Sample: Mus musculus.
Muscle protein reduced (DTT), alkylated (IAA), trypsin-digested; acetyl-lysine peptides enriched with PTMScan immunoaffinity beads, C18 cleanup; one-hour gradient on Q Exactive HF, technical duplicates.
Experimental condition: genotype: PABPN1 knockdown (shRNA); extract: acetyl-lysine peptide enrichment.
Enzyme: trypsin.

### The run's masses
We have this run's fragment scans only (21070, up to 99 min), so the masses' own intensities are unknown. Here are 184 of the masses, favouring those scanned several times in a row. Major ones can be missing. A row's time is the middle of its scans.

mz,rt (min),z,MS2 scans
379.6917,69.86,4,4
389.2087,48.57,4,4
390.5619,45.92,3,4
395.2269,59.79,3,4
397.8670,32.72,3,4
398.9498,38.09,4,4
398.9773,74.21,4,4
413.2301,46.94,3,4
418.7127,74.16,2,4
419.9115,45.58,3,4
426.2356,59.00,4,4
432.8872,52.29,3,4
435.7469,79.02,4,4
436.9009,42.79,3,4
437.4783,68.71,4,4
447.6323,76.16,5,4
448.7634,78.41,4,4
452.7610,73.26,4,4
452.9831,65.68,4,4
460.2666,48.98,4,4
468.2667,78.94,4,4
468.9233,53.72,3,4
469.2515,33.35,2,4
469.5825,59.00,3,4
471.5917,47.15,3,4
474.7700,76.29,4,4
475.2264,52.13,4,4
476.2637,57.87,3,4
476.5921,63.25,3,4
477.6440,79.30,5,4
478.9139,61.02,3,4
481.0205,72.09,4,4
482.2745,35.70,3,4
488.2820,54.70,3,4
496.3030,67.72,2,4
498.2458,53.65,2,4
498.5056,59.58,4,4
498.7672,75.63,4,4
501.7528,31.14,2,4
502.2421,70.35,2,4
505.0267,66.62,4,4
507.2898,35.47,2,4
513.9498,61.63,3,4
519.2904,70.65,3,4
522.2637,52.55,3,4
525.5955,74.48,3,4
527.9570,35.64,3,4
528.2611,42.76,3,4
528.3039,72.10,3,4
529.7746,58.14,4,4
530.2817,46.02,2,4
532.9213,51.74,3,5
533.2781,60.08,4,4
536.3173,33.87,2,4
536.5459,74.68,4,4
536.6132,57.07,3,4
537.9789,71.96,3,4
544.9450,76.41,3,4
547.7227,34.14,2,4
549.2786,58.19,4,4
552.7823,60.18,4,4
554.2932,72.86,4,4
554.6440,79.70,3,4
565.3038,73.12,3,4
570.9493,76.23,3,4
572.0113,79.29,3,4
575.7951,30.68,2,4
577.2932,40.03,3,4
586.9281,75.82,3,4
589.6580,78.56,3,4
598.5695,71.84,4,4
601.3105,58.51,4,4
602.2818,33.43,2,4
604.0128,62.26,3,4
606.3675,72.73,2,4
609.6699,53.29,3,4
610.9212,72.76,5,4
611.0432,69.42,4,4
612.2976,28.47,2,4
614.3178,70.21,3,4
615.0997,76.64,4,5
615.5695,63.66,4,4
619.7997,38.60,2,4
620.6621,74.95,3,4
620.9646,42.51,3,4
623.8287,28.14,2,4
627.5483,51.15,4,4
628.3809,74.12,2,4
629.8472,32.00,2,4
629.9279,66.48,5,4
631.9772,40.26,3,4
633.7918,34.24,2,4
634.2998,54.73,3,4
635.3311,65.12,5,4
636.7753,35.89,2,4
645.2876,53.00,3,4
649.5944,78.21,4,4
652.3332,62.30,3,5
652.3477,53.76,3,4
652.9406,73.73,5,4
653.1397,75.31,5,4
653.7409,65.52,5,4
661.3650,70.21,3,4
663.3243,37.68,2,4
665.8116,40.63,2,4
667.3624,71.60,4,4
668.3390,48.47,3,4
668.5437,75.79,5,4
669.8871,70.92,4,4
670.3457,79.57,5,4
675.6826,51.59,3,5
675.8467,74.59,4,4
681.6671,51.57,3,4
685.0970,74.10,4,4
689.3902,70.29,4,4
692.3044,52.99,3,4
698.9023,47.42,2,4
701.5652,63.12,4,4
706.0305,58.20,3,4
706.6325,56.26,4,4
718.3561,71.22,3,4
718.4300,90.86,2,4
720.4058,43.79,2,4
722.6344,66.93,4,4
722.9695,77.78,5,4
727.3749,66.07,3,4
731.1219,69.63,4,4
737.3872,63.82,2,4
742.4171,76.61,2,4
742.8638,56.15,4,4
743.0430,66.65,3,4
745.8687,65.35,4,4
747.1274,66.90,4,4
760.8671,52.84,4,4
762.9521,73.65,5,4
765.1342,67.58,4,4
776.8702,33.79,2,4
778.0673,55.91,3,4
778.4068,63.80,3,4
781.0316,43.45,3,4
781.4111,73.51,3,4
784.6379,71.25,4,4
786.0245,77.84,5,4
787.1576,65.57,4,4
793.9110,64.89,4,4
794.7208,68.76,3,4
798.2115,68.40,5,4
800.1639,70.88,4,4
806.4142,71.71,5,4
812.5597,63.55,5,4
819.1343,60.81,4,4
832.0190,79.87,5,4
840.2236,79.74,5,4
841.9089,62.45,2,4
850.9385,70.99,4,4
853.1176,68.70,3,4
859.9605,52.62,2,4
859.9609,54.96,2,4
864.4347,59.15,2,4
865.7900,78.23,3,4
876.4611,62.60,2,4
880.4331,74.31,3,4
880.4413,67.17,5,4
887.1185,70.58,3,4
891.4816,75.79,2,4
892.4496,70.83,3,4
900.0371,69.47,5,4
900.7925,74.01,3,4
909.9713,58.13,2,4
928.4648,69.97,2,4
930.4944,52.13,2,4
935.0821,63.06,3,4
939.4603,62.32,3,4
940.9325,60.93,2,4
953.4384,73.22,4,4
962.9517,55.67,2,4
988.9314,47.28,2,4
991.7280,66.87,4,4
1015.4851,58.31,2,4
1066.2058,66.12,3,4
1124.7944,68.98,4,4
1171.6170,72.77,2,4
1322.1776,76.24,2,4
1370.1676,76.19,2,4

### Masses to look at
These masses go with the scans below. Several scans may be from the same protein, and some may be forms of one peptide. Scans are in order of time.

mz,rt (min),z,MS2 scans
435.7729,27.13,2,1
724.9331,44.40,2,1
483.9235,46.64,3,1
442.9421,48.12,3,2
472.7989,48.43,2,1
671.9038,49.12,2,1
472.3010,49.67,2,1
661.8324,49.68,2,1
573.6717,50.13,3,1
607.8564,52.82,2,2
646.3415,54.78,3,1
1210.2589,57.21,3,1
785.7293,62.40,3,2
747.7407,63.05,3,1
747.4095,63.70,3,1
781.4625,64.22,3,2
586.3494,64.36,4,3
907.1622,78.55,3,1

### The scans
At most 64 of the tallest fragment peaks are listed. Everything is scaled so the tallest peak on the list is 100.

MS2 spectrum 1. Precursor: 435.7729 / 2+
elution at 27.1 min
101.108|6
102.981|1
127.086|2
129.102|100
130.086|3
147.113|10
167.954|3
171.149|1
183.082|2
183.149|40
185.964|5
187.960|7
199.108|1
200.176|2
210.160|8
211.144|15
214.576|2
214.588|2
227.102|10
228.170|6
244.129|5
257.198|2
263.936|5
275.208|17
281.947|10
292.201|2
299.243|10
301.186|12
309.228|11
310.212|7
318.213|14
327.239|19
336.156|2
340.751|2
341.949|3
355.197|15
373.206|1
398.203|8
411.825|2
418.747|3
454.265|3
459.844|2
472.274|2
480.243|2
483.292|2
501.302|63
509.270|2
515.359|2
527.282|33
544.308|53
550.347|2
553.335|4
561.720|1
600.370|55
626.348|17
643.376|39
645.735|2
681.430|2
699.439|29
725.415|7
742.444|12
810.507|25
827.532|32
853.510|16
Fragment matches: 101.11 [a1], 129.10 [y1-18], 130.09 [y1-17], 147.11 [y1], 200.18 [a2], 210.16 [b2-18], 211.14 [b2-17], 228.17 [b2], 299.24 [a3], 301.19 [y2-17], 309.23 [b3-18], 310.21 [b3-17], 318.21 [y2], 327.24 [b3], 398.20 [int(PEK[Carbamyl])], 527.28 [y4-17], 544.31 [y4], 553.34 [b5], 626.35 [y5-17], 643.38 [y5], 725.42 [y6-17], 742.44 [y6]
Best match: KVVPEK[Carbamyl]K (85%); or KVVPEKK[Carbamyl] (5%)
From: Titin (Ttn, A2ASS6)

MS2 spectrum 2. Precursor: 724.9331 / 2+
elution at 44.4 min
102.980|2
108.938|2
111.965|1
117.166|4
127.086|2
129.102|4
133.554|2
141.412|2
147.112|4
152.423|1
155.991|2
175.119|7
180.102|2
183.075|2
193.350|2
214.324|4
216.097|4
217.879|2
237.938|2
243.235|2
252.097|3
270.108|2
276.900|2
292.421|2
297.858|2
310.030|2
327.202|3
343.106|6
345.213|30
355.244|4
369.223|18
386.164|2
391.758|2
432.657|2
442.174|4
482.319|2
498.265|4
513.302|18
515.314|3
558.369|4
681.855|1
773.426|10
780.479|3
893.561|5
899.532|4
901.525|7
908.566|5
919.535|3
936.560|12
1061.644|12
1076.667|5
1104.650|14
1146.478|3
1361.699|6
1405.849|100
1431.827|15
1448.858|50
Fragment matches: nothing assigned
Best match: not identified

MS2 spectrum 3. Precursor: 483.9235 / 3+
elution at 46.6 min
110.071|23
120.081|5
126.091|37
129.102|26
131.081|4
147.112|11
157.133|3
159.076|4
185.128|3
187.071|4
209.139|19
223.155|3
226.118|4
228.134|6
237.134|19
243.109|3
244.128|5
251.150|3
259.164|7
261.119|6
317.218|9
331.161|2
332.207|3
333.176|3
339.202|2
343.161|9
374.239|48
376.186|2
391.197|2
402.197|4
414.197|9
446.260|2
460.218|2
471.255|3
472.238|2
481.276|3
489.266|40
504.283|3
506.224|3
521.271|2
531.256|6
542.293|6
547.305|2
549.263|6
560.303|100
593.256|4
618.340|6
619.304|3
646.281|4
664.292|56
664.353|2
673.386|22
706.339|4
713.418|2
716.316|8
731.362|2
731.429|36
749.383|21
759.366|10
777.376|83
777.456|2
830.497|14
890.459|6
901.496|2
Fragment matches: 120.08 [imm(F)], 126.09 [imm(K(ac)-17)], 129.10 [y1-18], 131.08 [a2], 147.11 [y1], 157.13 [int(IA-28)], 159.08 [b2], 185.13 [int(IA)], 187.07 [int(AD)], 228.13 [int(GK[Acetyl])], 244.13 [int(DK)], 317.22 [y2], 331.16 [int(SDK)], 343.16 [int(DGK[Acetyl])], 374.24 [y3], 376.19 [int(FDI)], 391.20 [int(DKF)], 402.20 [b4], 414.20 [int(ADGK[Acetyl])], 471.26 [y4-18], 472.24 [y4-17], 489.27 [y4], 504.28 [int(KFDI)], 506.22 [int(DKFD)], 521.27 [a5], 531.26 [b5-18], 542.29 [y5-18], 549.26 [b5], 560.30 [y5], 646.28 [b6-18], 664.29 [b6], 673.39 [y6], 749.38 [a7], 759.37 [b7-18], 777.38 [b7], 890.46 [b8], 901.50 [y8]
Best match: ASDKFDIIADGK[Acetyl]K (99%)
From: Titin (Ttn, A2ASS6)
Likely interfering peptide: HVLATLGEK [z=2] - 237.13 [b2], 333.18 [y3], 446.26 [y4], 547.31 [y5], 618.34 [y6], 731.43 [y7], 830.50 [y8]

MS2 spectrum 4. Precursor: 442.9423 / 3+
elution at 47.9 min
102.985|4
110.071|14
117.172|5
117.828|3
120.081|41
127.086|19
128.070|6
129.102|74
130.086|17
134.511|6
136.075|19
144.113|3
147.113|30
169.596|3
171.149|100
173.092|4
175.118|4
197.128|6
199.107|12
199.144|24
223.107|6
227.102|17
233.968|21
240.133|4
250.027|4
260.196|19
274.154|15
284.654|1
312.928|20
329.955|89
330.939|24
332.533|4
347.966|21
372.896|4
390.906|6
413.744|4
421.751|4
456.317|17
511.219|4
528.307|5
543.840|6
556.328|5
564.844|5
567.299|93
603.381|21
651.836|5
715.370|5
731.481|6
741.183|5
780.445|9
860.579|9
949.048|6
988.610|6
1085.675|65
Fragment matches: 120.08 [imm(F)], 129.10 [y1-18], 130.09 [y1-17], 147.11 [y1], 171.15 [a2], 199.14 [b2], 260.20 [y2], 456.32 [y4], 603.38 [y5], 731.48 [y6]
Best match: VVPEK[Acetyl]KFPVIK via the M+1 peak (85%)
From: Titin (Ttn, A2ASS6)

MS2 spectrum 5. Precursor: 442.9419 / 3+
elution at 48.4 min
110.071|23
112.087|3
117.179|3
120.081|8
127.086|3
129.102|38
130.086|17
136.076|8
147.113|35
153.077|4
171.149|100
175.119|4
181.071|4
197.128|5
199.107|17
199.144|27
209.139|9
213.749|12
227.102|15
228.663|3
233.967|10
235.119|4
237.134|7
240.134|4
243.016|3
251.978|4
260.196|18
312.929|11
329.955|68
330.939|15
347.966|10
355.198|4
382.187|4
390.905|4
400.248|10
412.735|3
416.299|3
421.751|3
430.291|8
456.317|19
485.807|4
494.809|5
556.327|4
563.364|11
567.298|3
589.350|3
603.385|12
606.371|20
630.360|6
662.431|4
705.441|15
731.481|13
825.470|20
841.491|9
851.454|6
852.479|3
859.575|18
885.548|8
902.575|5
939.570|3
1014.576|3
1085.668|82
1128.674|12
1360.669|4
Fragment matches: 120.08 [imm(F)], 129.10 [y1-18], 130.09 [y1-17], 147.11 [y1], 171.15 [a2], 199.14 [b2], 228.66 [y4^2], 260.20 [y2], 456.32 [y4], 603.39 [y5], 731.48 [y6]
Best match: VVPEK[Acetyl]KFPVIK via the M+1 peak (45%); or [Acetyl]-VVPEKKFPVIK via the M+1 peak (35%)
From: Titin (Ttn, A2ASS6), if the peptide is right

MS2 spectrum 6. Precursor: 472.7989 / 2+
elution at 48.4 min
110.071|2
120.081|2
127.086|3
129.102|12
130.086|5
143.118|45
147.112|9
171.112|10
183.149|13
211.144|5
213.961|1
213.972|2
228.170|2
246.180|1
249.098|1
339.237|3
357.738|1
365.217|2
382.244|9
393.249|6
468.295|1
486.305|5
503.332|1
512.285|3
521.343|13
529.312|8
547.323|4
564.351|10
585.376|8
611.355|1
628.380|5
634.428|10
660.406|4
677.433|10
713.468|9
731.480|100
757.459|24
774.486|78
Fragment matches: 120.08 [imm(F)], 129.10 [y1-18], 130.09 [y1-17], 143.12 [a2], 147.11 [y1], 171.11 [b2], 183.15 [int(PL-28)], 211.14 [int(PL)], 228.17 [y2-18], 246.18 [y2], 382.24 [int(PLK[Carbamyl])], 393.25 [y3], 529.31 [int(PLK[Carbamyl]F)], 547.32 [y4-17], 564.35 [y4], 628.38 [int(PLK[Carbamyl]FV)], 660.41 [y5-17], 677.43 [y5], 757.46 [y6-17], 774.49 [y6]
Best match: AVPLK[Carbamyl]FVK (85%)
From: Titin (Ttn, A2ASS6)

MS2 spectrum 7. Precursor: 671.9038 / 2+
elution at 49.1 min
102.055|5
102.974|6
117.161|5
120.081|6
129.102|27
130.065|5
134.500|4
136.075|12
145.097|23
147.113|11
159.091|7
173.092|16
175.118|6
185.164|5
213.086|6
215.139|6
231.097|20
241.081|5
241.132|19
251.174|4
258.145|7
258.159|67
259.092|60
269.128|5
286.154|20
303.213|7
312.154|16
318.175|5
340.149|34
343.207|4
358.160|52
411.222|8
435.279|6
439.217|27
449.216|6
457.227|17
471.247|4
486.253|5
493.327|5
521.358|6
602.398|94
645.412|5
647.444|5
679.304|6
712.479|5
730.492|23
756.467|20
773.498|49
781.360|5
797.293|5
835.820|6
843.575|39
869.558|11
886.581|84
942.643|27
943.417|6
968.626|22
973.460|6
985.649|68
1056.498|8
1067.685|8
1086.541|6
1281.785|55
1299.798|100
Fragment matches: 102.06 [a1], 129.10 [y1-18], 147.11 [y1], 231.10 [a2], 241.08 [b2-18], 259.09 [b2], 303.21 [y2], 340.15 [b3-18], 358.16 [b3], 435.28 [y7-17^2], 439.22 [b4-18], 457.23 [b4], 493.33 [y8^2], 602.40 [y5], 756.47 [y6-17], 773.50 [y6], 869.56 [y7-17], 886.58 [y7], 968.63 [y8-17], 985.65 [y8], 1067.69 [y9-17]
Best match: EEVVLK[Carbamyl]SVLRK (90%)
From: Titin (Ttn, A2ASS6)

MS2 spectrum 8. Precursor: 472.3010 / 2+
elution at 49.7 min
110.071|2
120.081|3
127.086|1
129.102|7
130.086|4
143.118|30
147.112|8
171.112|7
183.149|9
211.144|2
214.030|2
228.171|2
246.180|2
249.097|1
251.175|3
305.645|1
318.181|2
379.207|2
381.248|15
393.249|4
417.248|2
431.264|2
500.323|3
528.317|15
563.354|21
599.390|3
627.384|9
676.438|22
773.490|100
Against scan 6, the neutral mass is about 1.00 Da lighter. Recurring here: scan 6's b2, y1, y2 and y3. Moved by the same mass: that scan's y4 to 563.35, y5 to 676.44, y6 to 773.49.
Fragment matches: 120.08 [imm(F)], 129.10 [y1-18], 130.09 [y1-17], 143.12 [a2], 147.11 [y1], 171.11 [b2], 183.15 [int(PL-28)], 211.14 [int(PL)], 228.17 [y2-18], 246.18 [y2], 318.18 [int(K[Acetyl]F)], 381.25 [b4], 393.25 [y3], 417.25 [int(K[Acetyl]FV)], 431.26 [int(LK[Acetyl]F)], 528.32 [int(PLK[Acetyl]F)], 563.35 [y4], 627.38 [int(PLK[Acetyl]FV)], 676.44 [y5], 773.49 [y6]
Best match: AVPLK[Acetyl]FVK (99%)
From: Titin (Ttn, A2ASS6)

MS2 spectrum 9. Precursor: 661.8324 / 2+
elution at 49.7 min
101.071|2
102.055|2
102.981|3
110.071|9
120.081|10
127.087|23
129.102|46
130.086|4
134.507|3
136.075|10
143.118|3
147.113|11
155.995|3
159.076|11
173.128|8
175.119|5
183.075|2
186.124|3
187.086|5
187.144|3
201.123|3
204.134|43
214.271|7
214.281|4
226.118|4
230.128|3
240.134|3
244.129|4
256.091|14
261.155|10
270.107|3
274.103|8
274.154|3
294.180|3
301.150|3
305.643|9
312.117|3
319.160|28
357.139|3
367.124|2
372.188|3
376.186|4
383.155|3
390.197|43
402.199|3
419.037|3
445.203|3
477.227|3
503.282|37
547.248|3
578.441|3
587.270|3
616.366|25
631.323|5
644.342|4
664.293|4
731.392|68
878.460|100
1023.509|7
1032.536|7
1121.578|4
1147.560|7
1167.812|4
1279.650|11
Fragment matches: 120.08 [imm(F)], 129.10 [y1-18], 130.09 [y1-17], 143.12 [imm(K(ac))], 147.11 [y1], 159.08 [b2], 186.12 [y2-18], 204.13 [y2], 256.09 [b3-18], 274.10 [b3], 301.15 [y3-18], 319.16 [y3], 372.19 [y4-18], 376.19 [int(FDI)], 390.20 [y4], 503.28 [y5], 616.37 [y6], 731.39 [y7], 878.46 [y8]
Best match: ASDK[Acetyl]FDIIADGK via the M+1 peak (99%)
From: Titin (Ttn, A2ASS6)

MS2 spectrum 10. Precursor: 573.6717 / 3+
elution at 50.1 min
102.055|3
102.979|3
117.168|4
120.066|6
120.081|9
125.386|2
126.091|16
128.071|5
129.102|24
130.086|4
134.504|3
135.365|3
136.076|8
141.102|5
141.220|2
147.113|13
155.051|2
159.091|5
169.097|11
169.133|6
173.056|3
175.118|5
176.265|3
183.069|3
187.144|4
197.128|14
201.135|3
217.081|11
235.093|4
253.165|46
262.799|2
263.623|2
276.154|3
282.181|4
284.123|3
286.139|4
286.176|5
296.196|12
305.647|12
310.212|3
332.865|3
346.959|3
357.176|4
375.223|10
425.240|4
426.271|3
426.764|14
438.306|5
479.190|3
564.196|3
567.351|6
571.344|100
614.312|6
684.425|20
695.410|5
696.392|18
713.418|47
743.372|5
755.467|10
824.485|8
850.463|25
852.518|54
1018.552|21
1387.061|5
Fragment matches: 102.06 [imm(E)], 126.09 [imm(K(ac)-17)], 129.10 [y1-18], 130.09 [y1-17], 141.10 [int(PA-28)], 147.11 [y1], 169.10 [int(PA)], 169.13 [int(PV-28)], 197.13 [int(PV)], 276.15 [y2], 282.18 [int(PAI)], 286.18 [y5^2], 296.20 [int(PVV)], 310.21 [int(PVI)], 375.22 [y3], 425.24 [b7-17^2], 426.76 [y8^2], 438.31 [b4], 567.35 [b5], 571.34 [y5], 684.43 [y6], 696.39 [b6], 713.42 [b13-17^2], 755.47 [y7], 852.52 [y8]
Best match: KPVIEEK[Acetyl]PAIPVVEK via the M+1 peak (99%)
From: Titin (Ttn, A2ASS6)

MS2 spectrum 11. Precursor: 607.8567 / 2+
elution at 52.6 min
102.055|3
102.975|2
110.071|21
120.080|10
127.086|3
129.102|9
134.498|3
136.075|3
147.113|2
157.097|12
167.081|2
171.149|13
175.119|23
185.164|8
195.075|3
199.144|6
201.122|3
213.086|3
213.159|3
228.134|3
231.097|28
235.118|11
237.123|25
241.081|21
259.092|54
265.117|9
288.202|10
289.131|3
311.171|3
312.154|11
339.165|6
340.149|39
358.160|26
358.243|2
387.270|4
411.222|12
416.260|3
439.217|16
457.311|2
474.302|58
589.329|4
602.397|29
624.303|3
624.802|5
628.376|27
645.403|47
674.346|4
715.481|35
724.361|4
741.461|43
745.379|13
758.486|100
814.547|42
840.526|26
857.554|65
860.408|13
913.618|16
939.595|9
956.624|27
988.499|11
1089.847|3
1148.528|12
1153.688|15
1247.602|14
Relative to scan 7, this peptide measures about 128.09 Da lighter. The peaks in common include that scan's b2 and b3. Moved by the same mass: that scan's y2 to 175.12 (y1 here), y5 to 474.30 (y4 here), y6 to 645.40 (y5 here), y7 to 758.49 (y6 here), y8 to 857.55 (y7 here).
Fragment matches: 102.06 [a1], 171.15 [int(VV-28)], 175.12 [y1], 185.16 [int(VL-28)], 199.14 [int(VV)], 213.16 [int(VL)], 231.10 [a2], 241.08 [b2-18], 259.09 [b2], 288.20 [y2], 340.15 [b3-18], 358.16 [b3], 387.27 [y3], 439.22 [b4-18], 474.30 [y4], 628.38 [y5-17], 645.40 [y5], 741.46 [y6-17], 758.49 [y6], 840.53 [y7-17], 857.55 [y7], 939.60 [y8-17], 956.62 [y8]
Best match: EEVVLK[Carbamyl]SVLR (90%)
From: Titin (Ttn, A2ASS6)

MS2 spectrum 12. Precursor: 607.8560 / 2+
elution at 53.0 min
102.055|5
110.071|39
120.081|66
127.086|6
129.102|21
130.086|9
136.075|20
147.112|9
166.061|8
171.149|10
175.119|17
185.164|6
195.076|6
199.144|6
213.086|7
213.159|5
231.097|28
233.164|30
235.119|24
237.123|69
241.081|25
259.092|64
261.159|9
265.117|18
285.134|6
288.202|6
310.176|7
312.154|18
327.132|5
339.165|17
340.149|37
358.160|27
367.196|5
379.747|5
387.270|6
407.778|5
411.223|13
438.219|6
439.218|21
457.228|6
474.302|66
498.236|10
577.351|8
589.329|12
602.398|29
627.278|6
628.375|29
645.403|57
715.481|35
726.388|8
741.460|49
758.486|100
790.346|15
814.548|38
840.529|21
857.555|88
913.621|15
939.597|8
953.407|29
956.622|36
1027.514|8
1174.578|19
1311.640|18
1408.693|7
Same precursor as scan 11 and at about the same time. Shared peaks include scan 11's y1, y2, y3, y4, y5, y6, y7 and y8.
Fragment matches: 102.06 [a1], 171.15 [int(VV-28)], 175.12 [y1], 185.16 [int(VL-28)], 199.14 [int(VV)], 213.16 [int(VL)], 231.10 [a2], 241.08 [b2-18], 259.09 [b2], 288.20 [y2], 340.15 [b3-18], 358.16 [b3], 379.75 [y6^2], 387.27 [y3], 439.22 [b4-18], 457.23 [b4], 474.30 [y4], 628.38 [y5-17], 645.40 [y5], 741.46 [y6-17], 758.49 [y6], 840.53 [y7-17], 857.56 [y7], 939.60 [y8-17], 956.62 [y8]
Best match: EEVVLK[Carbamyl]SVLR (90%)
From: Titin (Ttn, A2ASS6)

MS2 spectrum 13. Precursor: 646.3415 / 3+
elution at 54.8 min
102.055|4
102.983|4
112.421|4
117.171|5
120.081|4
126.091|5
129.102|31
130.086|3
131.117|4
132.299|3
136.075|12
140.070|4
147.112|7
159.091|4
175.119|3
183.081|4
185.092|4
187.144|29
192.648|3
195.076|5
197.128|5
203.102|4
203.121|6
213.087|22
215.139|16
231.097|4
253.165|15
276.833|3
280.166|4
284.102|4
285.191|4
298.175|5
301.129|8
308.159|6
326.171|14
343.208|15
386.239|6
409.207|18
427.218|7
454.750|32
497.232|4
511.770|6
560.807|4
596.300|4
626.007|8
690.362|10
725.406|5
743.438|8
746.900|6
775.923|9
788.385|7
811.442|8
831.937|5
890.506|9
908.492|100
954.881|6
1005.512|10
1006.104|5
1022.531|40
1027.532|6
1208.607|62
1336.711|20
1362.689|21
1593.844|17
Fragment matches: nothing assigned
Best match: unidentified

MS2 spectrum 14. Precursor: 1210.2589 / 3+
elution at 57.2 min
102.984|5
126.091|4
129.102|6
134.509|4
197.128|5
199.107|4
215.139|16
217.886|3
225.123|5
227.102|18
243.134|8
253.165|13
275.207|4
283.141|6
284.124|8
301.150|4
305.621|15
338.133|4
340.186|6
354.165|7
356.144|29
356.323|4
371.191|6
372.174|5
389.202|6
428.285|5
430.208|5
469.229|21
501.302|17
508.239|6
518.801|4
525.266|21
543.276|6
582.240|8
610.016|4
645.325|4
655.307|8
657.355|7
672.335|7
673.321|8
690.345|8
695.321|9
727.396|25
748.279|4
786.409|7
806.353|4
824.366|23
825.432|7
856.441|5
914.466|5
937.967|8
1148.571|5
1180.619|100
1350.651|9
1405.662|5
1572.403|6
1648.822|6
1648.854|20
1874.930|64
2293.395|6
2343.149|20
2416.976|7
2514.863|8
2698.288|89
Fragment matches: 126.09 [imm(K(ac)-17)], 129.10 [y1-18], 197.13 [int(PV)], 199.11 [int(PE-28)], 215.14 [a2], 225.12 [b2-18], 227.10 [int(PE)], 243.13 [b2], 275.21 [y2], 338.13 [int(PEE-18)], 340.19 [int(PEL)], 354.17 [b3-18], 356.14 [int(PEE)], 372.17 [b3], 469.23 [int(EPEL)], 501.30 [y4], 582.24 [int(PEEPE)], 695.32 [int(PEEPEL)], 727.40 [y6], 856.44 [y7], 937.97 [y16^2], 1180.62 [y10], 1874.93 [y16], 2343.15 [y20], 2698.29 [y23]
Best match: EIEK[Acetyl]FIQPEEPELEPEPEEIPVQEPEPEKK via the M+1 peak (65%); or EIEK[Acetyl]FIQ[Deamidated]PEEPELEPEPEEIPVQEPEPEKK (20%)
From: Titin (Ttn, A2ASS6)

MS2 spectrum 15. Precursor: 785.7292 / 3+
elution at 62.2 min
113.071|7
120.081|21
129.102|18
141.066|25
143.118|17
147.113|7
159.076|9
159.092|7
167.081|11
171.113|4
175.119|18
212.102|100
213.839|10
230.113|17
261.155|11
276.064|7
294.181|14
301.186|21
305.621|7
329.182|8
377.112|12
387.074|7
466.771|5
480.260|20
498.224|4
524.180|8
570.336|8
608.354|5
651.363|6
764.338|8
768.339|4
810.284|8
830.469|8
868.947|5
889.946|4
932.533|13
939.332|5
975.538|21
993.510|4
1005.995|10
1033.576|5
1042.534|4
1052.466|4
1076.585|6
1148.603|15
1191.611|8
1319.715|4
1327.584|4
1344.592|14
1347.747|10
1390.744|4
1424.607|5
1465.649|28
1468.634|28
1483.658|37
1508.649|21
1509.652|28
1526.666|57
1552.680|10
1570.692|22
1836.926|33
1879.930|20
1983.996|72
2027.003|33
Fragment matches: 120.08 [imm(F)], 129.10 [y1-18], 141.07 [b2-18], 147.11 [y1], 159.08 [b2], 159.09 [imm(W)], 212.10 [b3-18], 230.11 [b3], 294.18 [y2], 301.19 [a4], 329.18 [b4], 377.11 [int(TC[Carbamidomethyl]D)], 466.77 [y7^2], 480.26 [y3], 524.18 [int(FTC[Carbamidomethyl]D)], 608.35 [y4], 889.95 [y14^2], 932.53 [y7], 1033.58 [y8], 1148.60 [y9], 1319.72 [y10], 1390.74 [y11], 1879.93 [y15], 2027.00 [y16]
Best match: GTAVFTC[Carbamidomethyl]DIAK[Carbamyl]DTPNIKWFK (80%)
From: Titin (Ttn, A2ASS6), if the peptide is right

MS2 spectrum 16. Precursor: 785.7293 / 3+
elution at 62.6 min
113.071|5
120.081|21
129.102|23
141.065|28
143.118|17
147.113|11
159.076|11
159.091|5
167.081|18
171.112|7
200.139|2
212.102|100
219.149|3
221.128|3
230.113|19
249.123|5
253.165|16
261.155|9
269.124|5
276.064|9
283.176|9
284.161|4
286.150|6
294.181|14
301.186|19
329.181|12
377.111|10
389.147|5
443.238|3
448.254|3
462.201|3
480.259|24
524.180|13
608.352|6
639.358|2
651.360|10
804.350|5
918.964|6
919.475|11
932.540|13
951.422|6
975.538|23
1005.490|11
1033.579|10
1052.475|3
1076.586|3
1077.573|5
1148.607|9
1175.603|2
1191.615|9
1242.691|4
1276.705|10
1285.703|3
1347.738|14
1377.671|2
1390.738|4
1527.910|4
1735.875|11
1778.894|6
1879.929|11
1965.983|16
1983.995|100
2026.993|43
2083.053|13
Fragment matches: nothing assigned
Best match: no reliable match

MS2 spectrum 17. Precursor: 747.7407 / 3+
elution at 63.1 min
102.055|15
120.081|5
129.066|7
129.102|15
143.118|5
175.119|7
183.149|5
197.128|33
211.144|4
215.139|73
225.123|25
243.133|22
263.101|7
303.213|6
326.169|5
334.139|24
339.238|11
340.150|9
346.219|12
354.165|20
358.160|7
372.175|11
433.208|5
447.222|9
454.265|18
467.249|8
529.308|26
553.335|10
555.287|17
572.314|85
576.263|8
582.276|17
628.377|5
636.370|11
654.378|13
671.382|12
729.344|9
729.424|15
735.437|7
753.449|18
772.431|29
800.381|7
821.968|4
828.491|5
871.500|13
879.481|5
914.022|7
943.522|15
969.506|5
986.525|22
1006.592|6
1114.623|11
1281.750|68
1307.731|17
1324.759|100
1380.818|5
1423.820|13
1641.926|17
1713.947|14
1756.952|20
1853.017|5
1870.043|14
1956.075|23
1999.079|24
Fragment matches: 102.06 [a1], 120.08 [imm(F)], 175.12 [y1], 183.15 [int(PL-28)], 197.13 [int(VP)], 211.14 [int(PL)], 215.14 [a2], 225.12 [b2-18], 243.13 [b2], 263.10 [int(DF)], 326.17 [int(VPE)], 334.14 [int(DFA)], 339.24 [int(PLK)], 340.15 [int(ELD-18)], 346.22 [y2], 354.17 [b3-18], 358.16 [int(ELD)], 372.18 [b3], 433.21 [int(DFAV)], 447.22 [int(LDFA)], 454.27 [int(PLKD)], 467.25 [b4-18], 553.34 [int(PLKDV)], 555.29 [y4-17], 572.31 [y4], 582.28 [b5-18], 654.38 [int(PLKDVT)], 671.38 [y5], 729.34 [b6-18], 772.43 [y6], 800.38 [b7-18], 871.50 [y7], 969.51 [y8-17], 986.53 [y8], 1114.62 [y9], 1307.73 [y11-17], 1324.76 [y11], 1423.82 [y12], 1641.93 [y14], 1756.95 [y15], 1853.02 [y16-17], 1870.04 [y16], 1999.08 [y17]
Best match: EIELDFAVPLKDVTVPEK[Carbamyl]R (90%)
From: Titin (Ttn, A2ASS6)

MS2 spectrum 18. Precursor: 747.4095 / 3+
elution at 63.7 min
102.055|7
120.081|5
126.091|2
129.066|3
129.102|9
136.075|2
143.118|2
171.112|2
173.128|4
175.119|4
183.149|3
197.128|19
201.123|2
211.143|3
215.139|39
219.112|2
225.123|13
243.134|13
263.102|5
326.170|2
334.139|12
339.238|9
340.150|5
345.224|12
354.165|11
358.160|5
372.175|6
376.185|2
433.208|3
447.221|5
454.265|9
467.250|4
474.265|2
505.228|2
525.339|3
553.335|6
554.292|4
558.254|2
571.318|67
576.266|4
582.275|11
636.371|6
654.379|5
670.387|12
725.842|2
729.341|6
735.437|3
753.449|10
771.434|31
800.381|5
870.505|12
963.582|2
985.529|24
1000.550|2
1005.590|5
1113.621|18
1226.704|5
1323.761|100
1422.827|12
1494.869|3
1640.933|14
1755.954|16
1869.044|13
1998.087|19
Relative to scan 17, the neutral mass is about 0.99 Da lighter. Recurring here: that scan's b2, b3 and y1. Moved by the same mass: that scan's y2 to 345.22, y4 to 571.32, y5 to 670.39, y6 to 771.43, y7 to 870.51.
Fragment matches: 102.06 [a1], 120.08 [imm(F)], 126.09 [imm(K(ac)-17)], 143.12 [imm(K(ac))], 171.11 [int(AV)], 173.13 [int(VT-28)], 175.12 [y1], 183.15 [int(PL-28)], 197.13 [int(VP)], 201.12 [int(VT)], 211.14 [int(PL)], 215.14 [a2], 219.11 [int(FA)], 225.12 [b2-18], 243.13 [b2], 263.10 [int(DF)], 326.17 [int(VPE)], 334.14 [int(DFA)], 339.24 [int(PLK)], 340.15 [int(ELD-18)], 345.22 [y2], 354.17 [b3-18], 358.16 [int(ELD)], 372.18 [b3], 376.19 [int(LDF)], 433.21 [int(DFAV)], 447.22 [int(LDFA)], 454.27 [int(PLKD)], 467.25 [b4-18], 474.27 [y3], 505.23 [int(ELDF)], 553.34 [int(PLKDV)], 554.29 [y4-17], 571.32 [y4], 582.28 [b5-18], 654.38 [int(PLKDVT)], 670.39 [y5], 729.34 [b6-18], 771.43 [y6], 800.38 [b7-18], 870.51 [y7], 985.53 [y8], 1113.62 [y9], 1226.70 [y10], 1323.76 [y11], 1422.83 [y12], 1640.93 [y14], 1755.95 [y15], 1869.04 [y16], 1998.09 [y17]
Best match: EIELDFAVPLKDVTVPEK[Acetyl]R (99%)
From: Titin (Ttn, A2ASS6)

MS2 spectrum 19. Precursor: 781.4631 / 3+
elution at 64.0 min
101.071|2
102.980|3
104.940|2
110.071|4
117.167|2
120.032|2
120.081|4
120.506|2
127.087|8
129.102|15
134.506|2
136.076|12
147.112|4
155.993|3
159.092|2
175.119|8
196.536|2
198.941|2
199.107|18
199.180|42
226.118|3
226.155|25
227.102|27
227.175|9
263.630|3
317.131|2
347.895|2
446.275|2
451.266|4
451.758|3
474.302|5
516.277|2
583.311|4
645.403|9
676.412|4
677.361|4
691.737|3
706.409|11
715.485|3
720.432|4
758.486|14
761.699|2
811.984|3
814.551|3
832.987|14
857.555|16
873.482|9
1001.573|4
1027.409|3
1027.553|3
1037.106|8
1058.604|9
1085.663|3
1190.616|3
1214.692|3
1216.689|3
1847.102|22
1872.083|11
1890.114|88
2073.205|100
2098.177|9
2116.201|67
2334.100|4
Compared with scan 11, this peptide measures about 1127.67 Da heavier. The peaks in common include scan 11's y1, y4, y5, y6 and y7.
Fragment matches: 101.07 [imm(Q)], 175.12 [y1], 199.11 [int(PE-28)], 199.18 [a2], 226.12 [int(PQ)], 226.16 [int(PK)], 227.10 [int(PE)], 227.18 [b2], 451.27 [int(PKPQ)], 474.30 [y4], 583.31 [int(PKEEV)], 645.40 [y5], 676.41 [int(PKPQPK)], 677.36 [int(PEPKPQ)], 720.43 [y12^2], 758.49 [y6], 832.99 [y14^2], 857.56 [y7], 1001.57 [y17-17^2], 1058.60 [y18^2], 1085.66 [y9], 1890.11 [y16], 2116.20 [y18]
Best match: LLPEPKPQPKEEVVLK[Carbamyl]SVLR (90%)
From: Titin (Ttn, A2ASS6)

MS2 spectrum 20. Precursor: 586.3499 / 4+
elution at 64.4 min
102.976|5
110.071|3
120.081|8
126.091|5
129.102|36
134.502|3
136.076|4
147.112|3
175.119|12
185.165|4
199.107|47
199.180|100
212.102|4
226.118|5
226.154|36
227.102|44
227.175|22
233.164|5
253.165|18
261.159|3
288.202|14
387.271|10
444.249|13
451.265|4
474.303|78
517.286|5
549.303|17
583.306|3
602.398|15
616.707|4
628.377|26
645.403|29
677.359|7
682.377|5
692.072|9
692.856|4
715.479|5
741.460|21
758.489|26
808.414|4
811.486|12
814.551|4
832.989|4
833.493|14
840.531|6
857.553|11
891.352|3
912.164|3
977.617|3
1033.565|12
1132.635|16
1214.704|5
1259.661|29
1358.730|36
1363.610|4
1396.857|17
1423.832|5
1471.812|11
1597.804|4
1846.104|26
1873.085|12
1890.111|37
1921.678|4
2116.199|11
The same neutral mass as scan 19, at another charge and at about the same time. The peaks in common include scan 19's y1, y4, y5, y6, y7, y14^2, y16 and y18.
Fragment matches: 175.12 [y1], 199.11 [int(PE-28)], 199.18 [a2], 226.12 [int(PQ)], 226.15 [int(PK)], 227.10 [int(PE)], 227.18 [b2], 288.20 [y2], 387.27 [y3], 451.27 [int(PKPQ)], 474.30 [y4], 549.30 [int(PEPKP)], 583.31 [int(PKEEV)], 628.38 [y5-17], 645.40 [y5], 677.36 [int(PEPKPQ)], 682.38 [int(PKEEVV)], 741.46 [y6-17], 758.49 [y6], 832.99 [y14^2], 840.53 [y7-17], 857.55 [y7], 1214.70 [y10], 1873.09 [y16-17], 1890.11 [y16], 2116.20 [y18]
Best match: LLPEPKPQPKEEVVLK[Carbamyl]SVLR (90%)
From: Titin (Ttn, A2ASS6)

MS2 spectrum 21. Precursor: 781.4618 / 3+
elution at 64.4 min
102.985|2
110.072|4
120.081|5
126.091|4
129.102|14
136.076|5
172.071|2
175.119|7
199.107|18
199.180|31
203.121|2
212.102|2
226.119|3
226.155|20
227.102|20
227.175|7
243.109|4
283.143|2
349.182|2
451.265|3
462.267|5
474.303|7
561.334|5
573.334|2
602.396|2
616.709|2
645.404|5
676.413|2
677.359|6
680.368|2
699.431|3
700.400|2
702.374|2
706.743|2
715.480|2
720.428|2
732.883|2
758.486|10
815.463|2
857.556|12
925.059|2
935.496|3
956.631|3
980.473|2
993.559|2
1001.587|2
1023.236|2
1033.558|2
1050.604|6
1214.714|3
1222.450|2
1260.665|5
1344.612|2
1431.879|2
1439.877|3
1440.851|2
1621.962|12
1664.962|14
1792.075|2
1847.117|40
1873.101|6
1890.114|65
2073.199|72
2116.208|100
The same precursor as scan 19 and at about the same time. The peaks in common include that scan's y1, y4, y5, y6, y7, y12^2, y16 and y18.
Fragment matches: 175.12 [y1], 199.11 [int(PE-28)], 199.18 [a2], 226.12 [int(PQ)], 226.16 [int(PK)], 227.10 [int(PE)], 227.18 [b2], 451.27 [int(PKPQ)], 474.30 [y4], 645.40 [y5], 676.41 [int(PKPQPK)], 677.36 [int(PEPKPQ)], 720.43 [y12^2], 758.49 [y6], 857.56 [y7], 956.63 [y8], 1214.71 [y10], 1664.96 [y14], 1873.10 [y16-17], 1890.11 [y16], 2116.21 [y18]
Best match: LLPEPKPQPKEEVVLK[Carbamyl]SVLR (85%)
From: Titin (Ttn, A2ASS6)

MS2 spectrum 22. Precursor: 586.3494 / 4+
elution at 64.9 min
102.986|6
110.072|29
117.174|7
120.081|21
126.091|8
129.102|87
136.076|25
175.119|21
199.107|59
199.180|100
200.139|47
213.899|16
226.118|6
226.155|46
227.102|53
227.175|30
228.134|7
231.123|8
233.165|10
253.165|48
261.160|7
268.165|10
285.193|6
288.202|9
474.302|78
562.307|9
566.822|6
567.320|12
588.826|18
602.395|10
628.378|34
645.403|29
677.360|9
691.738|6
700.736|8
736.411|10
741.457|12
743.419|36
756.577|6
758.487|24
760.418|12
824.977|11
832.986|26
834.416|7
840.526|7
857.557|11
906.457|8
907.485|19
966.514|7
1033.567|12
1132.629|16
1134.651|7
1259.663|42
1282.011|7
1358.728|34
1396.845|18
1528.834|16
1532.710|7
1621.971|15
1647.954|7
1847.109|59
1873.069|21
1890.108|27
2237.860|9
Fragment matches: 175.12 [y1], 199.18 [a2], 227.18 [b2], 288.20 [y2], 474.30 [y4], 628.38 [y5-17], 645.40 [y5], 677.36 [int(PEPKPQ)], 741.46 [y6-17], 743.42 [b13^2], 758.49 [y6], 832.99 [y14^2], 840.53 [y7-17], 857.56 [y7], 1647.95 [y14-17], 1890.11 [y16]
Best match: LLPEPKPQPKEEVVLK[Carbamyl]SVLR (40%)
From: Titin (Ttn, A2ASS6), if the peptide is right

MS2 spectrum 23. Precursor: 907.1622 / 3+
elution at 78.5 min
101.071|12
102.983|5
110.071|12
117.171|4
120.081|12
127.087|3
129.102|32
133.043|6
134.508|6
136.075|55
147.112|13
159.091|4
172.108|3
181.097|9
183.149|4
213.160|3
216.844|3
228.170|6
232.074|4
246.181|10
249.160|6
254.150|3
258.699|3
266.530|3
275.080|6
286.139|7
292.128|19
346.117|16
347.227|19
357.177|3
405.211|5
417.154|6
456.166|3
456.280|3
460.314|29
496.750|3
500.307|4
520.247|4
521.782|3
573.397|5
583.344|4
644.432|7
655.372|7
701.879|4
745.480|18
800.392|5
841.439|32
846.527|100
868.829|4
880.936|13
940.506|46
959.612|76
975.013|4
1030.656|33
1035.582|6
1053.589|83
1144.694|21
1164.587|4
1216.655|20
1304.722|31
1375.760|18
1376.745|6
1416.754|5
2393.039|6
Fragment matches: 101.07 [imm(Q)], 129.10 [y1-18], 133.04 [imm(C(cam))], 136.08 [imm(Y)], 147.11 [y1], 213.16 [int(VL)], 228.17 [b2], 232.07 [int(AC[Carbamidomethyl])], 246.18 [y2], 275.08 [int(C[Carbamidomethyl]N)], 286.14 [int(GEV)], 292.13 [int(YQ)], 346.12 [int(AC[Carbamidomethyl]N)], 347.23 [y3], 357.18 [int(LDQ)], 405.21 [int(LYQ)], 417.15 [int(AC[Carbamidomethyl]NA)], 456.28 [b4], 460.31 [y4], 573.40 [y5], 644.43 [y6], 655.37 [b6], 745.48 [y7], 841.44 [b8], 846.53 [y8], 880.94 [b16^2], 940.51 [b9], 959.61 [y9], 1030.66 [y10], 1035.58 [b10-18], 1053.59 [b10], 1144.69 [y11], 1216.66 [b11], 1304.72 [y12], 1375.76 [y13]
Best match: VKLDQAGEVLYQAC[Carbamidomethyl]NAITTAILTVK (99%)
From: Titin (Ttn, A2ASS6)

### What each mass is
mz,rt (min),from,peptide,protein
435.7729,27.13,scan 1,KVVPEK[Carbamyl]K (site uncertain),Ttn
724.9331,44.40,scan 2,not assigned,-
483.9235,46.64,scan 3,ASDKFDIIADGK[Acetyl]K,Ttn
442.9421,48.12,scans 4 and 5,VVPEK[Acetyl]KFPVIK via the M+1 peak,Ttn
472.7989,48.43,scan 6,AVPLK[Carbamyl]FVK,Ttn
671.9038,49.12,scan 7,EEVVLK[Carbamyl]SVLRK,Ttn
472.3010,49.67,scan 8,AVPLK[Acetyl]FVK,Ttn
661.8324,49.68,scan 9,ASDK[Acetyl]FDIIADGK via the M+1 peak,Ttn
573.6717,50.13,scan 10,KPVIEEK[Acetyl]PAIPVVEK via the M+1 peak,Ttn
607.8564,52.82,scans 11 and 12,EEVVLK[Carbamyl]SVLR,Ttn
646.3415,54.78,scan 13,not assigned,-
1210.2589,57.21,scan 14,EIEK[Acetyl]FIQPEEPELEPEPEEIPVQEPEPEKK via the M+1 peak (uncertain),Ttn
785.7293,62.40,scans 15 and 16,GTAVFTC[Carbamidomethyl]DIAK[Carbamyl]DTPNIKWFK (uncertain),"Ttn, if the peptide is right"
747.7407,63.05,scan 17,EIELDFAVPLKDVTVPEK[Carbamyl]R,Ttn
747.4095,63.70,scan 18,EIELDFAVPLKDVTVPEK[Acetyl]R,Ttn
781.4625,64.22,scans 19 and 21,LLPEPKPQPKEEVVLK[Carbamyl]SVLR,Ttn
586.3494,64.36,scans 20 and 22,LLPEPKPQPKEEVVLK[Carbamyl]SVLR,Ttn
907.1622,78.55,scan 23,VKLDQAGEVLYQAC[Carbamidomethyl]NAITTAILTVK,Ttn

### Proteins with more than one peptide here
- Scans 1, 3, 4, 6, 7, 8, 9, 10, 11, 12, 14, 17, 18, 19, 20, 21 and 23: 12 peptides of Titin (Ttn, A2ASS6). These scans cover residues 11821-11827, 12441-12455, 12502-12512, 12632-12661, 12726-12746, 12901-12908, 13247-13290 and 13315-13327 of its 35213 residues. Scans 5, 15 and 22 may belong here too.